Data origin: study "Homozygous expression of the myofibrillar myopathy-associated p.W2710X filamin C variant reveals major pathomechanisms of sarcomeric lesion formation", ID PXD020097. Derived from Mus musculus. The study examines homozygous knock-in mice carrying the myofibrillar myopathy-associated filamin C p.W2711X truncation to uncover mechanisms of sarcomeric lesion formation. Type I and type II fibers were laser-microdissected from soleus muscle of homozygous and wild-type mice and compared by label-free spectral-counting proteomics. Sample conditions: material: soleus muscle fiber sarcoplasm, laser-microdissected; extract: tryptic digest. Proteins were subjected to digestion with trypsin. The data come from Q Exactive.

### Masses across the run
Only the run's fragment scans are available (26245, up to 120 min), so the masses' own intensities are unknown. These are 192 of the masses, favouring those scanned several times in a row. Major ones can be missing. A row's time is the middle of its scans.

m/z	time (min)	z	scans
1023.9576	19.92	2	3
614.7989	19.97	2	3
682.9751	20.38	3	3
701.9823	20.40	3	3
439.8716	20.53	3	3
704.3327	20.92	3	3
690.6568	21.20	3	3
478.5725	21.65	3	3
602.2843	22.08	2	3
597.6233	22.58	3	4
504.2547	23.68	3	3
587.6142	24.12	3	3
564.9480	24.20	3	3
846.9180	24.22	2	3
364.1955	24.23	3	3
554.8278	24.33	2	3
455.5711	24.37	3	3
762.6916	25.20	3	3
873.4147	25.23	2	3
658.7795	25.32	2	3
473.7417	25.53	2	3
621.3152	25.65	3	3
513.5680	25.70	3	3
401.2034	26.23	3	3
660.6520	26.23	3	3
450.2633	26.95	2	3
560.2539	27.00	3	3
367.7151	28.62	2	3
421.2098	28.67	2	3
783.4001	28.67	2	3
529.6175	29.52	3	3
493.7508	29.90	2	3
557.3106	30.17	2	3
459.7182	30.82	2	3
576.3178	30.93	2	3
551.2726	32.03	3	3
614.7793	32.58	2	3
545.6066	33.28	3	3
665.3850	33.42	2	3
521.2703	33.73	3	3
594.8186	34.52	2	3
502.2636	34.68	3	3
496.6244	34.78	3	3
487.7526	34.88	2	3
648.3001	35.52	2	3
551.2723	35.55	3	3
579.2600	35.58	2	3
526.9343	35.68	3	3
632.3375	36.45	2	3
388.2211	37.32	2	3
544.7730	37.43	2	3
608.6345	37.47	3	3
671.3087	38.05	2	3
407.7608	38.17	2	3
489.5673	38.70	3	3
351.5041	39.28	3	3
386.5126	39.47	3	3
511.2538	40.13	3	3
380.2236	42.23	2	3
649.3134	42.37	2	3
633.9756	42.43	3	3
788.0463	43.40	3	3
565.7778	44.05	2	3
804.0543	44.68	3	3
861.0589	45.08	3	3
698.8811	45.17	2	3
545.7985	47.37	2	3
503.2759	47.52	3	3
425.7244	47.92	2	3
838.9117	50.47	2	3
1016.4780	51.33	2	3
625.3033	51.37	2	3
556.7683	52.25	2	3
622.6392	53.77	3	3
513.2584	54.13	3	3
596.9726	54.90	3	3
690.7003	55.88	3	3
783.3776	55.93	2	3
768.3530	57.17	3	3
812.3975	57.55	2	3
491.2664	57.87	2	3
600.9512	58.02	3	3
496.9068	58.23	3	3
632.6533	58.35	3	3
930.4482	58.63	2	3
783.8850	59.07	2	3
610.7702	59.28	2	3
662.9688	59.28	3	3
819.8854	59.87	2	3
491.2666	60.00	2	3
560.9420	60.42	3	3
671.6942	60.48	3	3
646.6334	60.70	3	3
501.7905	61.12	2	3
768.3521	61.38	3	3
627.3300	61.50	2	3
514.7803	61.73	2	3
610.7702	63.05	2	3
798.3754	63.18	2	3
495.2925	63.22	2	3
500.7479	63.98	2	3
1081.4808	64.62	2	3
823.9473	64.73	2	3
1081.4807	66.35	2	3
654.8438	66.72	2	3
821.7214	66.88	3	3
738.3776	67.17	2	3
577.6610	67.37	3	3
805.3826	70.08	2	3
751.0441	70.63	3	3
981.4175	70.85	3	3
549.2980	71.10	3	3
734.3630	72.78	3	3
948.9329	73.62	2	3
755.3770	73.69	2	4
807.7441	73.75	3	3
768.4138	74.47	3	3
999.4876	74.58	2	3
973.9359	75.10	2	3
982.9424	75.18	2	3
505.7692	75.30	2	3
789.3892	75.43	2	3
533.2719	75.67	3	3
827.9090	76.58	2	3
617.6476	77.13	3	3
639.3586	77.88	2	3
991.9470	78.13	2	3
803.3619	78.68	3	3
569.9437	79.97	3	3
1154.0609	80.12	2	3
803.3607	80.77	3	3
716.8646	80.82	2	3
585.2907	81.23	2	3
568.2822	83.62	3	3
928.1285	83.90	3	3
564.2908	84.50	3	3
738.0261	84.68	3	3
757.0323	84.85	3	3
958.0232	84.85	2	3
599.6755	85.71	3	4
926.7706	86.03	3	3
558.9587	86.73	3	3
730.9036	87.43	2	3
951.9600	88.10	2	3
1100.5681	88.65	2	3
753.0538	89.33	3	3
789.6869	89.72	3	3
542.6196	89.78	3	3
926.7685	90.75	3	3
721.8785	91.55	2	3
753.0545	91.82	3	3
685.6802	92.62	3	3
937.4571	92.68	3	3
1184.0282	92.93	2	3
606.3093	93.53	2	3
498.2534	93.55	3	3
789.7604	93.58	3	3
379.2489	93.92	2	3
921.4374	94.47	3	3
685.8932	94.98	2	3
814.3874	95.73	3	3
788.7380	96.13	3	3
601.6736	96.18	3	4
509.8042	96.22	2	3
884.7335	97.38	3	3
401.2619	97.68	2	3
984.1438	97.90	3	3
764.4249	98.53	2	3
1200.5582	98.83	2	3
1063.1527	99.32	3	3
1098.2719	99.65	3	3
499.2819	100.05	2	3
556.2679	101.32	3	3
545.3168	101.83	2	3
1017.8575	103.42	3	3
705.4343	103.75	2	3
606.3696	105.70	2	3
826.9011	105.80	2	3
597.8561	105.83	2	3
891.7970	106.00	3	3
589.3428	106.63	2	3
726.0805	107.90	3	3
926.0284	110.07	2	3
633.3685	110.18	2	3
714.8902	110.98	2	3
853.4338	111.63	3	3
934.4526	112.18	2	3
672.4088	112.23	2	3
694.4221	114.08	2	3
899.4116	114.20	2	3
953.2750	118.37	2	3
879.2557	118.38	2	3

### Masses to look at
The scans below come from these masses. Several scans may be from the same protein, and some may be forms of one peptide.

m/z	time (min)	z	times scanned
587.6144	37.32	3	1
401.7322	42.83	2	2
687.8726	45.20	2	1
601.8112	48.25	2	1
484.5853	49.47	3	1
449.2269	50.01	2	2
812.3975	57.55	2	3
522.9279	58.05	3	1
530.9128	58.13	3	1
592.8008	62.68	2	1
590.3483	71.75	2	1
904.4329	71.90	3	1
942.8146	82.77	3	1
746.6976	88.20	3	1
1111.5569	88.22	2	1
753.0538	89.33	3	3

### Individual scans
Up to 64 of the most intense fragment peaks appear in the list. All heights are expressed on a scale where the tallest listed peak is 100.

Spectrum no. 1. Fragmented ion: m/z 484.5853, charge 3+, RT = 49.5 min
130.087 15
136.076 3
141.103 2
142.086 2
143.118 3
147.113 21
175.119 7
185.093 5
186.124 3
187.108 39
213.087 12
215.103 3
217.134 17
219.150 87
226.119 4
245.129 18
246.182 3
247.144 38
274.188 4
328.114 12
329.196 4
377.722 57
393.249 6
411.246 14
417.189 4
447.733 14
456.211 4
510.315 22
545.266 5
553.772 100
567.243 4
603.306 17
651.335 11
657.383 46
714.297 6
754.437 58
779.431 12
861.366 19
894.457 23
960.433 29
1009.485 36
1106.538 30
Call: VFVPDDKEEFVK - 99%
From: Myosin-7 (Myh7, Q91Z83)
Assigned peaks:
130.087: y1-17
147.113: y1
185.093: PD-28 internal
213.087: PD internal
219.150: a2
246.182: y2
247.144: b2
328.114: PDD internal
393.249: y3
447.733: y7^2+
456.211: PDDK internal
553.772: y9^2+
603.306: y10^2+
651.335: y5
714.297: PDDKEE internal
779.431: y6
894.457: y7
1009.485: y8
1106.538: y9

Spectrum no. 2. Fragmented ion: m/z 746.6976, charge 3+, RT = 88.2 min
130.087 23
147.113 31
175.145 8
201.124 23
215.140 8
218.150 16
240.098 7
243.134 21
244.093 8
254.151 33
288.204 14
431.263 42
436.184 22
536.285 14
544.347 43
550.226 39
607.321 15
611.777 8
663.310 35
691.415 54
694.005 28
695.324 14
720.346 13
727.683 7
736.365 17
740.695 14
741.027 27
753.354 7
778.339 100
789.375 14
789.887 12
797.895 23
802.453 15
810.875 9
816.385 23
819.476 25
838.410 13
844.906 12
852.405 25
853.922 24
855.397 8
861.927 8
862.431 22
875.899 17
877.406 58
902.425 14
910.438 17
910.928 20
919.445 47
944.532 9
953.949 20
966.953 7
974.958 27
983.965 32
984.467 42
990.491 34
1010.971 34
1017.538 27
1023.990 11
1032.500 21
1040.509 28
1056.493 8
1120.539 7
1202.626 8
Call: no confident match

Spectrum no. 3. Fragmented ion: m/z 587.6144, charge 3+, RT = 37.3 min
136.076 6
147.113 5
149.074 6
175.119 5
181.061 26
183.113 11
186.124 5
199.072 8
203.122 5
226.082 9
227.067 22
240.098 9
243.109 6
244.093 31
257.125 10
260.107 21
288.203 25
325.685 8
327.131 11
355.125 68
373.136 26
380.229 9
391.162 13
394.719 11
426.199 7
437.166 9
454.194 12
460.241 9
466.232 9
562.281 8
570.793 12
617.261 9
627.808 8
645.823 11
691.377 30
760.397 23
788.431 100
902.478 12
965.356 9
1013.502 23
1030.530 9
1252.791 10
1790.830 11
Call: EDQVMQQNPPKFD[Carbamidomethyl]K - 65%; alternatively EDQVMQQNPPKFDK[Carbamidomethyl] - 5%; alternatively other - 30%
Same sequence; the site is what is uncertain.
From: Myosin-7 (Myh7, Q91Z83) (or a close relative), if the peptide is right
Assigned peaks for the leading candidate:
147.113: y1
227.067: b2-18
243.109: QN internal
244.093: DQ internal
257.125: QQ internal
260.107: MQ internal
355.125: b3-18
373.136: b3
394.719: y6^2+
454.194: b4-18
466.232: y3
570.793: y9-18^2+
691.377: y5
788.431: y6
902.478: y7
1013.502: y8-17
1030.530: y8

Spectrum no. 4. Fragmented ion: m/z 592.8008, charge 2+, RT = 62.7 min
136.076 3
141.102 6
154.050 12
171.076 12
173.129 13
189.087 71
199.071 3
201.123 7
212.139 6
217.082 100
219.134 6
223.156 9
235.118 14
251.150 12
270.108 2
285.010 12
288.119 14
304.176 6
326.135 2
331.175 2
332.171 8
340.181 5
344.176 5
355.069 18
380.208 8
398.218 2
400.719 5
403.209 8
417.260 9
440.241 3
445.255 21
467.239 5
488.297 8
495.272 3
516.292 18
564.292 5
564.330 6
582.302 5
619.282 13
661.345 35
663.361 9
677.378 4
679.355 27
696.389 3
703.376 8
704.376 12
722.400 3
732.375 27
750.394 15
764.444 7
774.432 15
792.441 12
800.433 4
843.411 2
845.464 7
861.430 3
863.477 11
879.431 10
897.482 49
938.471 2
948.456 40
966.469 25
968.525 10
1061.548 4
Call: SEAPPHIFSIS - 99%
From: Myosin-7 (Myh7, Q91Z83) (or a close relative)
Assigned peaks:
189.087: a2
199.071: b2-18
201.123: y2-18
217.082: b2
219.134: y2
223.156: HI-28 internal
235.118: PH internal
251.150: HI internal
270.108: b3-18
288.119: b3
332.171: PPH internal
398.218: HIF internal
400.719: y7^2+
403.209: APPH internal
440.241: y8-18^2+
445.255: PPHI internal
495.272: PHIF internal
582.302: PHIFS internal
619.282: b6
679.355: PPHIFS internal
703.376: y6
800.433: y7
861.430: b8-18
879.431: b8
897.482: y8
938.471: a9
948.456: b9-18
966.469: b9
968.525: y9
1061.548: b10-18

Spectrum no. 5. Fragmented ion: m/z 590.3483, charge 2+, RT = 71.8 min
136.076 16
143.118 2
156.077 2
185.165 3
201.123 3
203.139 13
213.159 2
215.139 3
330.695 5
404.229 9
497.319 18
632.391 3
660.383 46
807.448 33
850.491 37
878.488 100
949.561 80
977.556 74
Call: RVIQYFAVIA - 99%
From: Myosin-7 (Myh7, Q91Z83)
Assigned peaks:
136.076: imm Y
185.165: VI-28 internal
203.139: y2
213.159: VI internal
330.695: b5^2+
404.229: b6^2+
497.319: b4
632.391: a5
660.383: b5
807.448: b6
850.491: a7
878.488: b7
949.561: a8
977.556: b8

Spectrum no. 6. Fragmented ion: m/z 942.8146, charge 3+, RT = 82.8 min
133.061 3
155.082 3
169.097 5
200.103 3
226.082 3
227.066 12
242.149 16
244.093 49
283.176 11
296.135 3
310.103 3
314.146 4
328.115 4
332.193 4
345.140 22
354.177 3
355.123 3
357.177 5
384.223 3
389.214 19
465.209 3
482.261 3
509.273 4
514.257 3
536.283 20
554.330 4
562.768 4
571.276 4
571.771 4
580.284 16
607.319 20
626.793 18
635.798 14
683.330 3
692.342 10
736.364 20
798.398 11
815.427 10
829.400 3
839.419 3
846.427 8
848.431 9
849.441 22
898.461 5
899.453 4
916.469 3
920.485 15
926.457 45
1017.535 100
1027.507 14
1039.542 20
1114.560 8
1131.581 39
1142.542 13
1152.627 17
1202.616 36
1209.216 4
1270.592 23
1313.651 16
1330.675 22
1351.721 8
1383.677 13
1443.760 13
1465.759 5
Call: DQTPGKGTLEDQIIQANPALEAFGNAK - 99%
From: Myosin-7 (Myh7, Q91Z83)
Assigned peaks:
155.082: PG internal
169.097: PA internal
200.103: QA internal
226.082: b2-18
227.066: b2-17
242.149: QI internal
244.093: b2
283.176: PGK internal
314.146: QAN internal
328.115: b3-17
332.193: y3
345.140: b3
354.177: ANPA internal
357.177: DQI internal
384.223: TPGK internal
389.214: y4
482.261: PALEA internal
509.273: y10^2+
514.257: b10^2+
536.283: y5
554.330: PGKGTL internal
562.768: b11-18^2+
571.771: b11^2+
607.319: y6
626.793: b12-18^2+
635.798: b12^2+
683.330: b13-18^2+
692.342: b13^2+
736.364: y7
839.419: b16-18^2+
848.431: b16^2+
849.441: y8
898.461: b9
920.485: y9
1017.535: y10
1027.507: b10
1114.560: y11-17
1131.581: y11
1142.542: b11
1202.616: y12
1270.592: b12
1313.651: y13-17
1330.675: y13
1383.677: b13
1443.760: y14

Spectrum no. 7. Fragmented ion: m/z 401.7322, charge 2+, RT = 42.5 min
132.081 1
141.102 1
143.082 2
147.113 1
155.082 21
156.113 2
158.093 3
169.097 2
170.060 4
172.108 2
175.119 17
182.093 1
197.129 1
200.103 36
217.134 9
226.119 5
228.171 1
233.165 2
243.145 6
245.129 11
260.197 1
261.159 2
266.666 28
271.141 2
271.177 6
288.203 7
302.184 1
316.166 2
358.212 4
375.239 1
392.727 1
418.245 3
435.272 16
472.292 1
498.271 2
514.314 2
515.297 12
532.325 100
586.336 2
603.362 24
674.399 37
Call: GAAAPFLR - 99%
From: Myosin-7 (Myh7, Q91Z83)
Assigned peaks:
141.102: AP-28 internal
143.082: AA internal
158.093: y1-17
169.097: AP internal
172.108: a3
175.119: y1
182.093: b3-18
200.103: b3
217.134: PF-28 internal
233.165: FL-28 internal
243.145: a4
245.129: PF internal
261.159: FL internal
266.666: y4^2+
271.141: b4
271.177: y2-17
288.203: y2
302.184: y5^2+
316.166: APF internal
358.212: PFL internal
392.727: p-18^2+
418.245: y3-17
435.272: y3
514.314: y4-18
515.297: y4-17
532.325: y4
586.336: y5-17
603.362: y5
674.399: y6

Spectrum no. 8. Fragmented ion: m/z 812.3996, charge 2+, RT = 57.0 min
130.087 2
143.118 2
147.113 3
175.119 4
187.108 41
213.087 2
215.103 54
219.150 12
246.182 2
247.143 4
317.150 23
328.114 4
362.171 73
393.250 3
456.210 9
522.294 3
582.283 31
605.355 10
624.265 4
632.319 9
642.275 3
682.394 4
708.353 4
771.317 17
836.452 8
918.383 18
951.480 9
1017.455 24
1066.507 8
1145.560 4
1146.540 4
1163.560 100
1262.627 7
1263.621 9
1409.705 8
Relative to scan 1, this peptide measures about 172.05 Da heavier. Recurring here: that scan's y1, y2 and y3. Shifted by that mass: that scan's y6 to 951.480 (y7 here), y7 to 1066.507 (y8 here).
Call: DVFVPDDKE[Carbamidomethyl]EFVK - 65%; alternatively other - 35%
From: Myosin-7 (Myh7, Q91Z83), if the peptide is right
Assigned peaks:
130.087: y1-17
147.113: y1
187.108: a2
213.087: PD internal
215.103: b2
219.150: VF-28 internal
246.182: y2
247.143: VF internal
328.114: PDD internal
362.171: b3
393.250: y3
456.210: PDDK internal
522.294: y4
582.283: y9^2+
642.275: PDDKE[Carbamidomethyl] internal
708.353: y5
771.317: PDDKE[Carbamidomethyl]E internal
836.452: y6
951.480: y7
1066.507: y8
1145.560: y9-18
1146.540: y9-17
1163.560: y9
1262.627: y10
1263.621: y10 13C
1409.705: y11

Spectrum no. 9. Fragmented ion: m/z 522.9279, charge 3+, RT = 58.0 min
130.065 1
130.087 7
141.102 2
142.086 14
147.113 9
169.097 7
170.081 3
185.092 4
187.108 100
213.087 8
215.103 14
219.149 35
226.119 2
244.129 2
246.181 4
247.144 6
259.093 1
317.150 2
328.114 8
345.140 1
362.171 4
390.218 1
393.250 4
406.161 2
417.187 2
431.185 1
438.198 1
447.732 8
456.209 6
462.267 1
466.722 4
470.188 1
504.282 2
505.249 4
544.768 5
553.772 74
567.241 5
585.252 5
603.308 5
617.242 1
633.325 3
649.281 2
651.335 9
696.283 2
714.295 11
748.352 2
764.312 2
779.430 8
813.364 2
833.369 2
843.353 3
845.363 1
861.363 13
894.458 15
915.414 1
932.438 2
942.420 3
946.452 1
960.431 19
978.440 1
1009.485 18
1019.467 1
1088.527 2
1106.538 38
Against scan 1, the neutral mass is about 115.03 Da heavier. The peaks in common include scan 1's y5, y6, y7, y7^2+, y8, y9, y9^2+ and y10^2+. Moved by the same mass: scan 1's b2 to 362.171 (b3 here).
Call: DVFVPDDKEEFVK - 99%
From: Myosin-7 (Myh7, Q91Z83)
Assigned peaks:
130.087: y1-17
147.113: y1
185.092: PD-28 internal
187.108: a2
213.087: PD internal
215.103: b2
219.149: VF-28 internal
244.129: DK internal
246.181: y2
247.144: VF internal
259.093: EE internal
328.114: PDD internal
362.171: b3
390.218: y6^2+
393.250: y3
406.161: EEF internal
447.732: y7^2+
456.209: PDDK internal
504.282: y4-18
505.249: y8^2+
544.768: y9-18^2+
553.772: y9^2+
585.252: PDDKE internal
603.308: y10^2+
633.325: y5-18
651.335: y5
714.295: PDDKEE internal
779.430: y6
894.458: y7
1009.485: y8
1088.527: y9-18
1106.538: y9

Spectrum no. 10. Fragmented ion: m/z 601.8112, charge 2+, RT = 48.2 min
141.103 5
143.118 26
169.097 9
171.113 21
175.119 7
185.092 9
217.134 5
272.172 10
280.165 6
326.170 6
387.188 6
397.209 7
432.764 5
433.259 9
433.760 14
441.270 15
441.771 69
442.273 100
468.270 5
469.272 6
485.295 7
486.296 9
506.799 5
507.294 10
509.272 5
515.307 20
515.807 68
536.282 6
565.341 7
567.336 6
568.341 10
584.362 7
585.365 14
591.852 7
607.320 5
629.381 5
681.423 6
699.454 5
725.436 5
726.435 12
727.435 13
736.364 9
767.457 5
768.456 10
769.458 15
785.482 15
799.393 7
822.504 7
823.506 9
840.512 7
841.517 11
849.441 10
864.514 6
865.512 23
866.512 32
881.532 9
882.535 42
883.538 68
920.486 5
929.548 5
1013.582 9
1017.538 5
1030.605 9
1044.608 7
Against scan 6, the neutral mass is about 1623.81 Da lighter. Recurring here: that scan's y5, y6, y7, y8, y9, y10 and y10^2+.
Call: ANPALEAFGNAK - 85%; alternatively other - 15%
From: Myosin-7 (Myh7, Q91Z83) (or a close relative)
Assigned peaks:
509.272: y10^2+
536.282: y5
607.320: y6
736.364: y7
849.441: y8
920.486: y9
1017.538: y10

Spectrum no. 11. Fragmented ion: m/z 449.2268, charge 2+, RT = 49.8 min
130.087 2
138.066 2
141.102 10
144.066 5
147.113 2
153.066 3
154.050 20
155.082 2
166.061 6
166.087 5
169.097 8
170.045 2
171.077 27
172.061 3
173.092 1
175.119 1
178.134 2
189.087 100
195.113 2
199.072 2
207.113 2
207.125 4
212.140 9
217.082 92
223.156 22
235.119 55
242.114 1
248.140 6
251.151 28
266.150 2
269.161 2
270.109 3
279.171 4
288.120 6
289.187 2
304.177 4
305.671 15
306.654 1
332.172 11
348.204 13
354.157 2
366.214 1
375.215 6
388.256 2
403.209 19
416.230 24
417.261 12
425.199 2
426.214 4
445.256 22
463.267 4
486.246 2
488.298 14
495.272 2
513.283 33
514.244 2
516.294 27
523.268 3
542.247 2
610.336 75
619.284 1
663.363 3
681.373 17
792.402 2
Compared with scan 4, this peptide measures about 287.15 Da lighter. Shared peaks include scan 4's b2, b3 and b6. Moved by the same mass: that scan's y6 to 416.230 (y3 here), y7 to 513.283 (y4 here), y8 to 610.336 (y5 here), y9 to 681.373 (y6 here).
Call: SEAPPHIF - 99%
From: Myosin-7 (Myh7, Q91Z83) (or a close relative)
Assigned peaks:
141.102: AP-28 internal
166.087: y1
169.097: AP internal
189.087: a2
195.113: PP internal
199.072: b2-18
207.125: PH-28 internal
217.082: b2
223.156: HI-28 internal
235.119: PH internal
251.151: HI internal
266.150: APP internal
270.109: b3-18
279.171: y2
288.120: b3
305.671: y5^2+
332.172: PPH internal
348.204: PHI internal
403.209: APPH internal
416.230: y3
445.256: PPHI internal
495.272: y4-18
513.283: y4
610.336: y5
619.284: b6
681.373: y6
792.402: y7-18

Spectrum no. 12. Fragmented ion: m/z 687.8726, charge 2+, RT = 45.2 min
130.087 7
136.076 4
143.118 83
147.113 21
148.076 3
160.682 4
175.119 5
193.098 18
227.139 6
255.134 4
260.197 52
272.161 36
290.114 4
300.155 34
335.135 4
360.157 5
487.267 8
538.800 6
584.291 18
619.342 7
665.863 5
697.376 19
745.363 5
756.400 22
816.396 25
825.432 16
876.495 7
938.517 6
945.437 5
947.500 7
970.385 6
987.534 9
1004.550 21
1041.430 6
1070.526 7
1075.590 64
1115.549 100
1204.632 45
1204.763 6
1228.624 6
Call: [Carbamidomethyl]-LEAQTRPFDLK - 85%; alternatively other - 15%
From: Myosin-7 (Myh7, Q91Z83)
Assigned peaks:
130.087: y1-17
143.118: a1
147.113: y1
260.197: y2
272.161: a2
300.155: b2
360.157: PFD internal
619.342: y5
756.400: b6
876.495: y7
987.534: y8-17
1004.550: y8
1075.590: y9
1115.549: b9
1204.632: y10
1228.624: b10

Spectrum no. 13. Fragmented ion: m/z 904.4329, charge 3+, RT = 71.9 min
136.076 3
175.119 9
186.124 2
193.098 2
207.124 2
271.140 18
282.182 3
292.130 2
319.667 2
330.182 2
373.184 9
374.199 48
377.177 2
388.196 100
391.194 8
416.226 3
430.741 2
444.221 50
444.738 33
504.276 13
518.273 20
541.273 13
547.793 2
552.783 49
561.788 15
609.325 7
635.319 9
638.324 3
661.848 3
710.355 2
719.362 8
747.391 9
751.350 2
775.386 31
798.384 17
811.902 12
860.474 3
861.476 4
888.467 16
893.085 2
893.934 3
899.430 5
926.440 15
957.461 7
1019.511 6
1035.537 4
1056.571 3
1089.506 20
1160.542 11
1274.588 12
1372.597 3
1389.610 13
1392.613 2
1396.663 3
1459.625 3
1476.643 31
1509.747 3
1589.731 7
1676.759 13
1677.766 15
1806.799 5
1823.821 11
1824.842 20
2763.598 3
Call: RSEAPPHIFSISDNAYQYMLTDR - 99%
From: Myosin-7 (Myh7, Q91Z83) (or a close relative)
Assigned peaks:
136.076: imm Y
175.119: y1
271.140: b5^2+
292.130: YQ internal
319.667: b6^2+
373.184: b3
388.196: b7^2+
391.194: y3
416.226: a4
444.221: b4
444.738: b8^2+
504.276: y4
518.273: b9^2+
541.273: b5
552.783: b10-18^2+
561.788: b10^2+
609.325: b11-18^2+
635.319: y5
638.324: b6
661.848: b12^2+
710.355: b13-18^2+
719.362: b13^2+
747.391: a7
775.386: b7
798.384: y6
811.902: b15^2+
860.474: a8
888.467: b8
926.440: y7
957.461: b17^2+
1035.537: b9
1089.506: y8
1160.542: y9
1274.588: y10
1372.597: y11-17
1389.610: y11
1459.625: y12-17
1476.643: y12
1589.731: y13
1676.759: y14
1677.766: y14 13C
1806.799: y15-17
1823.821: y15

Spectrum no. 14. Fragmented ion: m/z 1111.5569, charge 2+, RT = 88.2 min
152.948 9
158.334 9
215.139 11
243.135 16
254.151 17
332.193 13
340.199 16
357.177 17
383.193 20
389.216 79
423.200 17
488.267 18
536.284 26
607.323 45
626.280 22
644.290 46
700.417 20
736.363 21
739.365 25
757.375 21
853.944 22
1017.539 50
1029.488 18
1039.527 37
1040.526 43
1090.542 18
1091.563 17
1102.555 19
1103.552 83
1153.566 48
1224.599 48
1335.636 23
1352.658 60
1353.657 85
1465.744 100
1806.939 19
Against scan 6, this peptide measures about 604.32 Da lighter. Recurring here: that scan's y3, y4, y5 and y6.
Call: GTLEDQIIQANPALEAFGNAK and a sodium ion in place of a proton (+21.982 Da), position not fixed by the fragments - 90%
From: Myosin-7 (Myh7, Q91Z83) (or a close relative)
Assigned peaks:
215.139: TL internal
243.135: LE internal
254.151: b3-18
332.193: y3
357.177: DQI internal
383.193: b4-18
389.216: y4
536.284: y5
607.323: y6
626.280: b6-18
644.290: b6
739.365: b7-18
757.375: b7
853.944: y16^2+
1039.527: y10
1040.526: y10 13C
1102.555: p-18^2+
1153.566: y11
1224.599: y12
1335.636: y13-17
1352.658: y13
1353.657: y13 13C
1465.744: y14

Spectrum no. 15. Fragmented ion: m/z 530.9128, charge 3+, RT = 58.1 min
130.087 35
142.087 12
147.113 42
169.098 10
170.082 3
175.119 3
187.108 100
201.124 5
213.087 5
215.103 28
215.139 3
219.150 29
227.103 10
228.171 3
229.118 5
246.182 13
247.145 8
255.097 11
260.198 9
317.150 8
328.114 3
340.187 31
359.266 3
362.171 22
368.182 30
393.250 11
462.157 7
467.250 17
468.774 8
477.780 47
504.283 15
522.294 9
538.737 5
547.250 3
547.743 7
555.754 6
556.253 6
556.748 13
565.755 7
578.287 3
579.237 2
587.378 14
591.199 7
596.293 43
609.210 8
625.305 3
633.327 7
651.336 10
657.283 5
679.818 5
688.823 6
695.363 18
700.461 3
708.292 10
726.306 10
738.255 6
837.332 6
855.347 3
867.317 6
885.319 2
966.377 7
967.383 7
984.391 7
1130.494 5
Relative to scan 9, the neutral mass is about 23.95 Da heavier. Recurring here: scan 9's b2, b3, y1, y2, y3 and y5. Moved by the same mass, divided by the ion's charge: that scan's y9 to 1130.494, y9^2+ to 565.755.
Call: DVFVPDDKEEFVK with an aluminium ion in place of three protons (+23.958 Da) (unlocalised) - 90%
From: Myosin-7 (Myh7, Q91Z83)
Assigned peaks:
130.087: y1-17
147.113: y1
187.108: a2
213.087: PD internal
215.103: b2
219.150: VF-28 internal
228.171: y2-18
246.182: y2
247.145: VF internal
362.171: b3
393.250: y3
504.283: y4-18
522.294: y4
556.748: y9-18^2+
565.755: y9^2+
609.210: PDD[Cation:Al]KE internal
633.327: y5-18
651.336: y5
679.818: y11-18^2+
688.823: y11^2+
738.255: PDD[Cation:Al]KEE internal
1130.494: y9

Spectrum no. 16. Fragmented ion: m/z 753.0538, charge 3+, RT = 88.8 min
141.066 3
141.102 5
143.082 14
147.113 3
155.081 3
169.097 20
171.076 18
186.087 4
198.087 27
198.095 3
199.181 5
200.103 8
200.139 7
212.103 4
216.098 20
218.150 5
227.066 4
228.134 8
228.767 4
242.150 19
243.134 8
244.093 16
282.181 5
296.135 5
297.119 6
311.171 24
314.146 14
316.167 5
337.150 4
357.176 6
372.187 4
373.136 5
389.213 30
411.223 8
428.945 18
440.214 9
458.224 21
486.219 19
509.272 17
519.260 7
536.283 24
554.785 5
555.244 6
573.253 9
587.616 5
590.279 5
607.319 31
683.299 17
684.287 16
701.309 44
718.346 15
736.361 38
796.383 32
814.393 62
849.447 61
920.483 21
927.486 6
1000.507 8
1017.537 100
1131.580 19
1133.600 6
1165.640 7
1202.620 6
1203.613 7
Against scan 14, the neutral mass is about 35.04 Da heavier. Shared peaks include scan 14's y4, y5 and y6.
Call: [Carbamidomethyl]-GTLEDQIIQANPALEAFGNAK - 75%; alternatively other - 25%
From: Myosin-7 (Myh7, Q91Z83) (or a close relative), if the peptide is right
Assigned peaks:
141.102: PA-28 internal
147.113: y1
169.097: PA internal
186.087: AN internal
198.087: b2-18
200.103: QA internal
200.139: y2-18
212.103: NP internal
216.098: b2
218.150: y2
242.150: QI internal
243.134: LE internal
244.093: DQ internal
282.181: PAL internal
311.171: b3-18
314.146: QAN internal
357.176: DQI internal
372.187: y4-17
373.136: EDQ internal
389.213: y4
411.223: PALE internal
440.214: b4-18
458.224: b4
486.219: LEDQ internal
509.272: y10^2+
519.260: y5-17
536.283: y5
555.244: b5-18
573.253: b5
607.319: y6
683.299: b6-18
684.287: b6-17
701.309: b6
718.346: y7-18
736.361: y7
796.383: b7-18
814.393: b7
849.447: y8
920.483: y9
927.486: b8
1000.507: y10-17
1017.537: y10
1131.580: y11
1202.620: y12

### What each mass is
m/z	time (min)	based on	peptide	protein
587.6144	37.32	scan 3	EDQVMQQNPPKFD[Carbamidomethyl]K (uncertain)	Myh7 (or a close relative), if the peptide is right
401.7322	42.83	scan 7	GAAAPFLR	Myh7
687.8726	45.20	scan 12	[Carbamidomethyl]-LEAQTRPFDLK	Myh7
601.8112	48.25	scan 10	ANPALEAFGNAK	Myh7 (or a close relative)
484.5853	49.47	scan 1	VFVPDDKEEFVK	Myh7
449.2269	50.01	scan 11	SEAPPHIF	Myh7 (or a close relative)
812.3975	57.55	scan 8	DVFVPDDKE[Carbamidomethyl]EFVK (uncertain)	Myh7, if the peptide is right
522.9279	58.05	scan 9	DVFVPDDKEEFVK	Myh7
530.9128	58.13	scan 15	DVFVPDDKEEFVK plus an aluminium ion in place of three protons (+23.958 Da), site not determined	Myh7
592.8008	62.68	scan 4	SEAPPHIFSIS	Myh7 (or a close relative)
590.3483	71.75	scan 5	RVIQYFAVIA	Myh7
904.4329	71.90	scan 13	RSEAPPHIFSISDNAYQYMLTDR	Myh7 (or a close relative)
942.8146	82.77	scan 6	DQTPGKGTLEDQIIQANPALEAFGNAK	Myh7
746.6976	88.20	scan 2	not assigned	-
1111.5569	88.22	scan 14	GTLEDQIIQANPALEAFGNAK + a sodium ion in place of a proton (+21.982 Da) (site open)	Myh7 (or a close relative)
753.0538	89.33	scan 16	[Carbamidomethyl]-GTLEDQIIQANPALEAFGNAK (uncertain)	Myh7 (or a close relative), if the peptide is right

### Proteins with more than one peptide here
- Scans 1, 4, 5, 6, 7, 9, 10, 11, 12, 13, 14 and 15: 11 peptides of Myosin-7 (Myh7, Q91Z83). These scans cover residues 10-17, 24-34, 36-48, 147-169, 190-199 and 208-234 of its 1935 residues. 5 of the peptides could also come from a close relative. Scans 3, 8 and 16 may belong here too.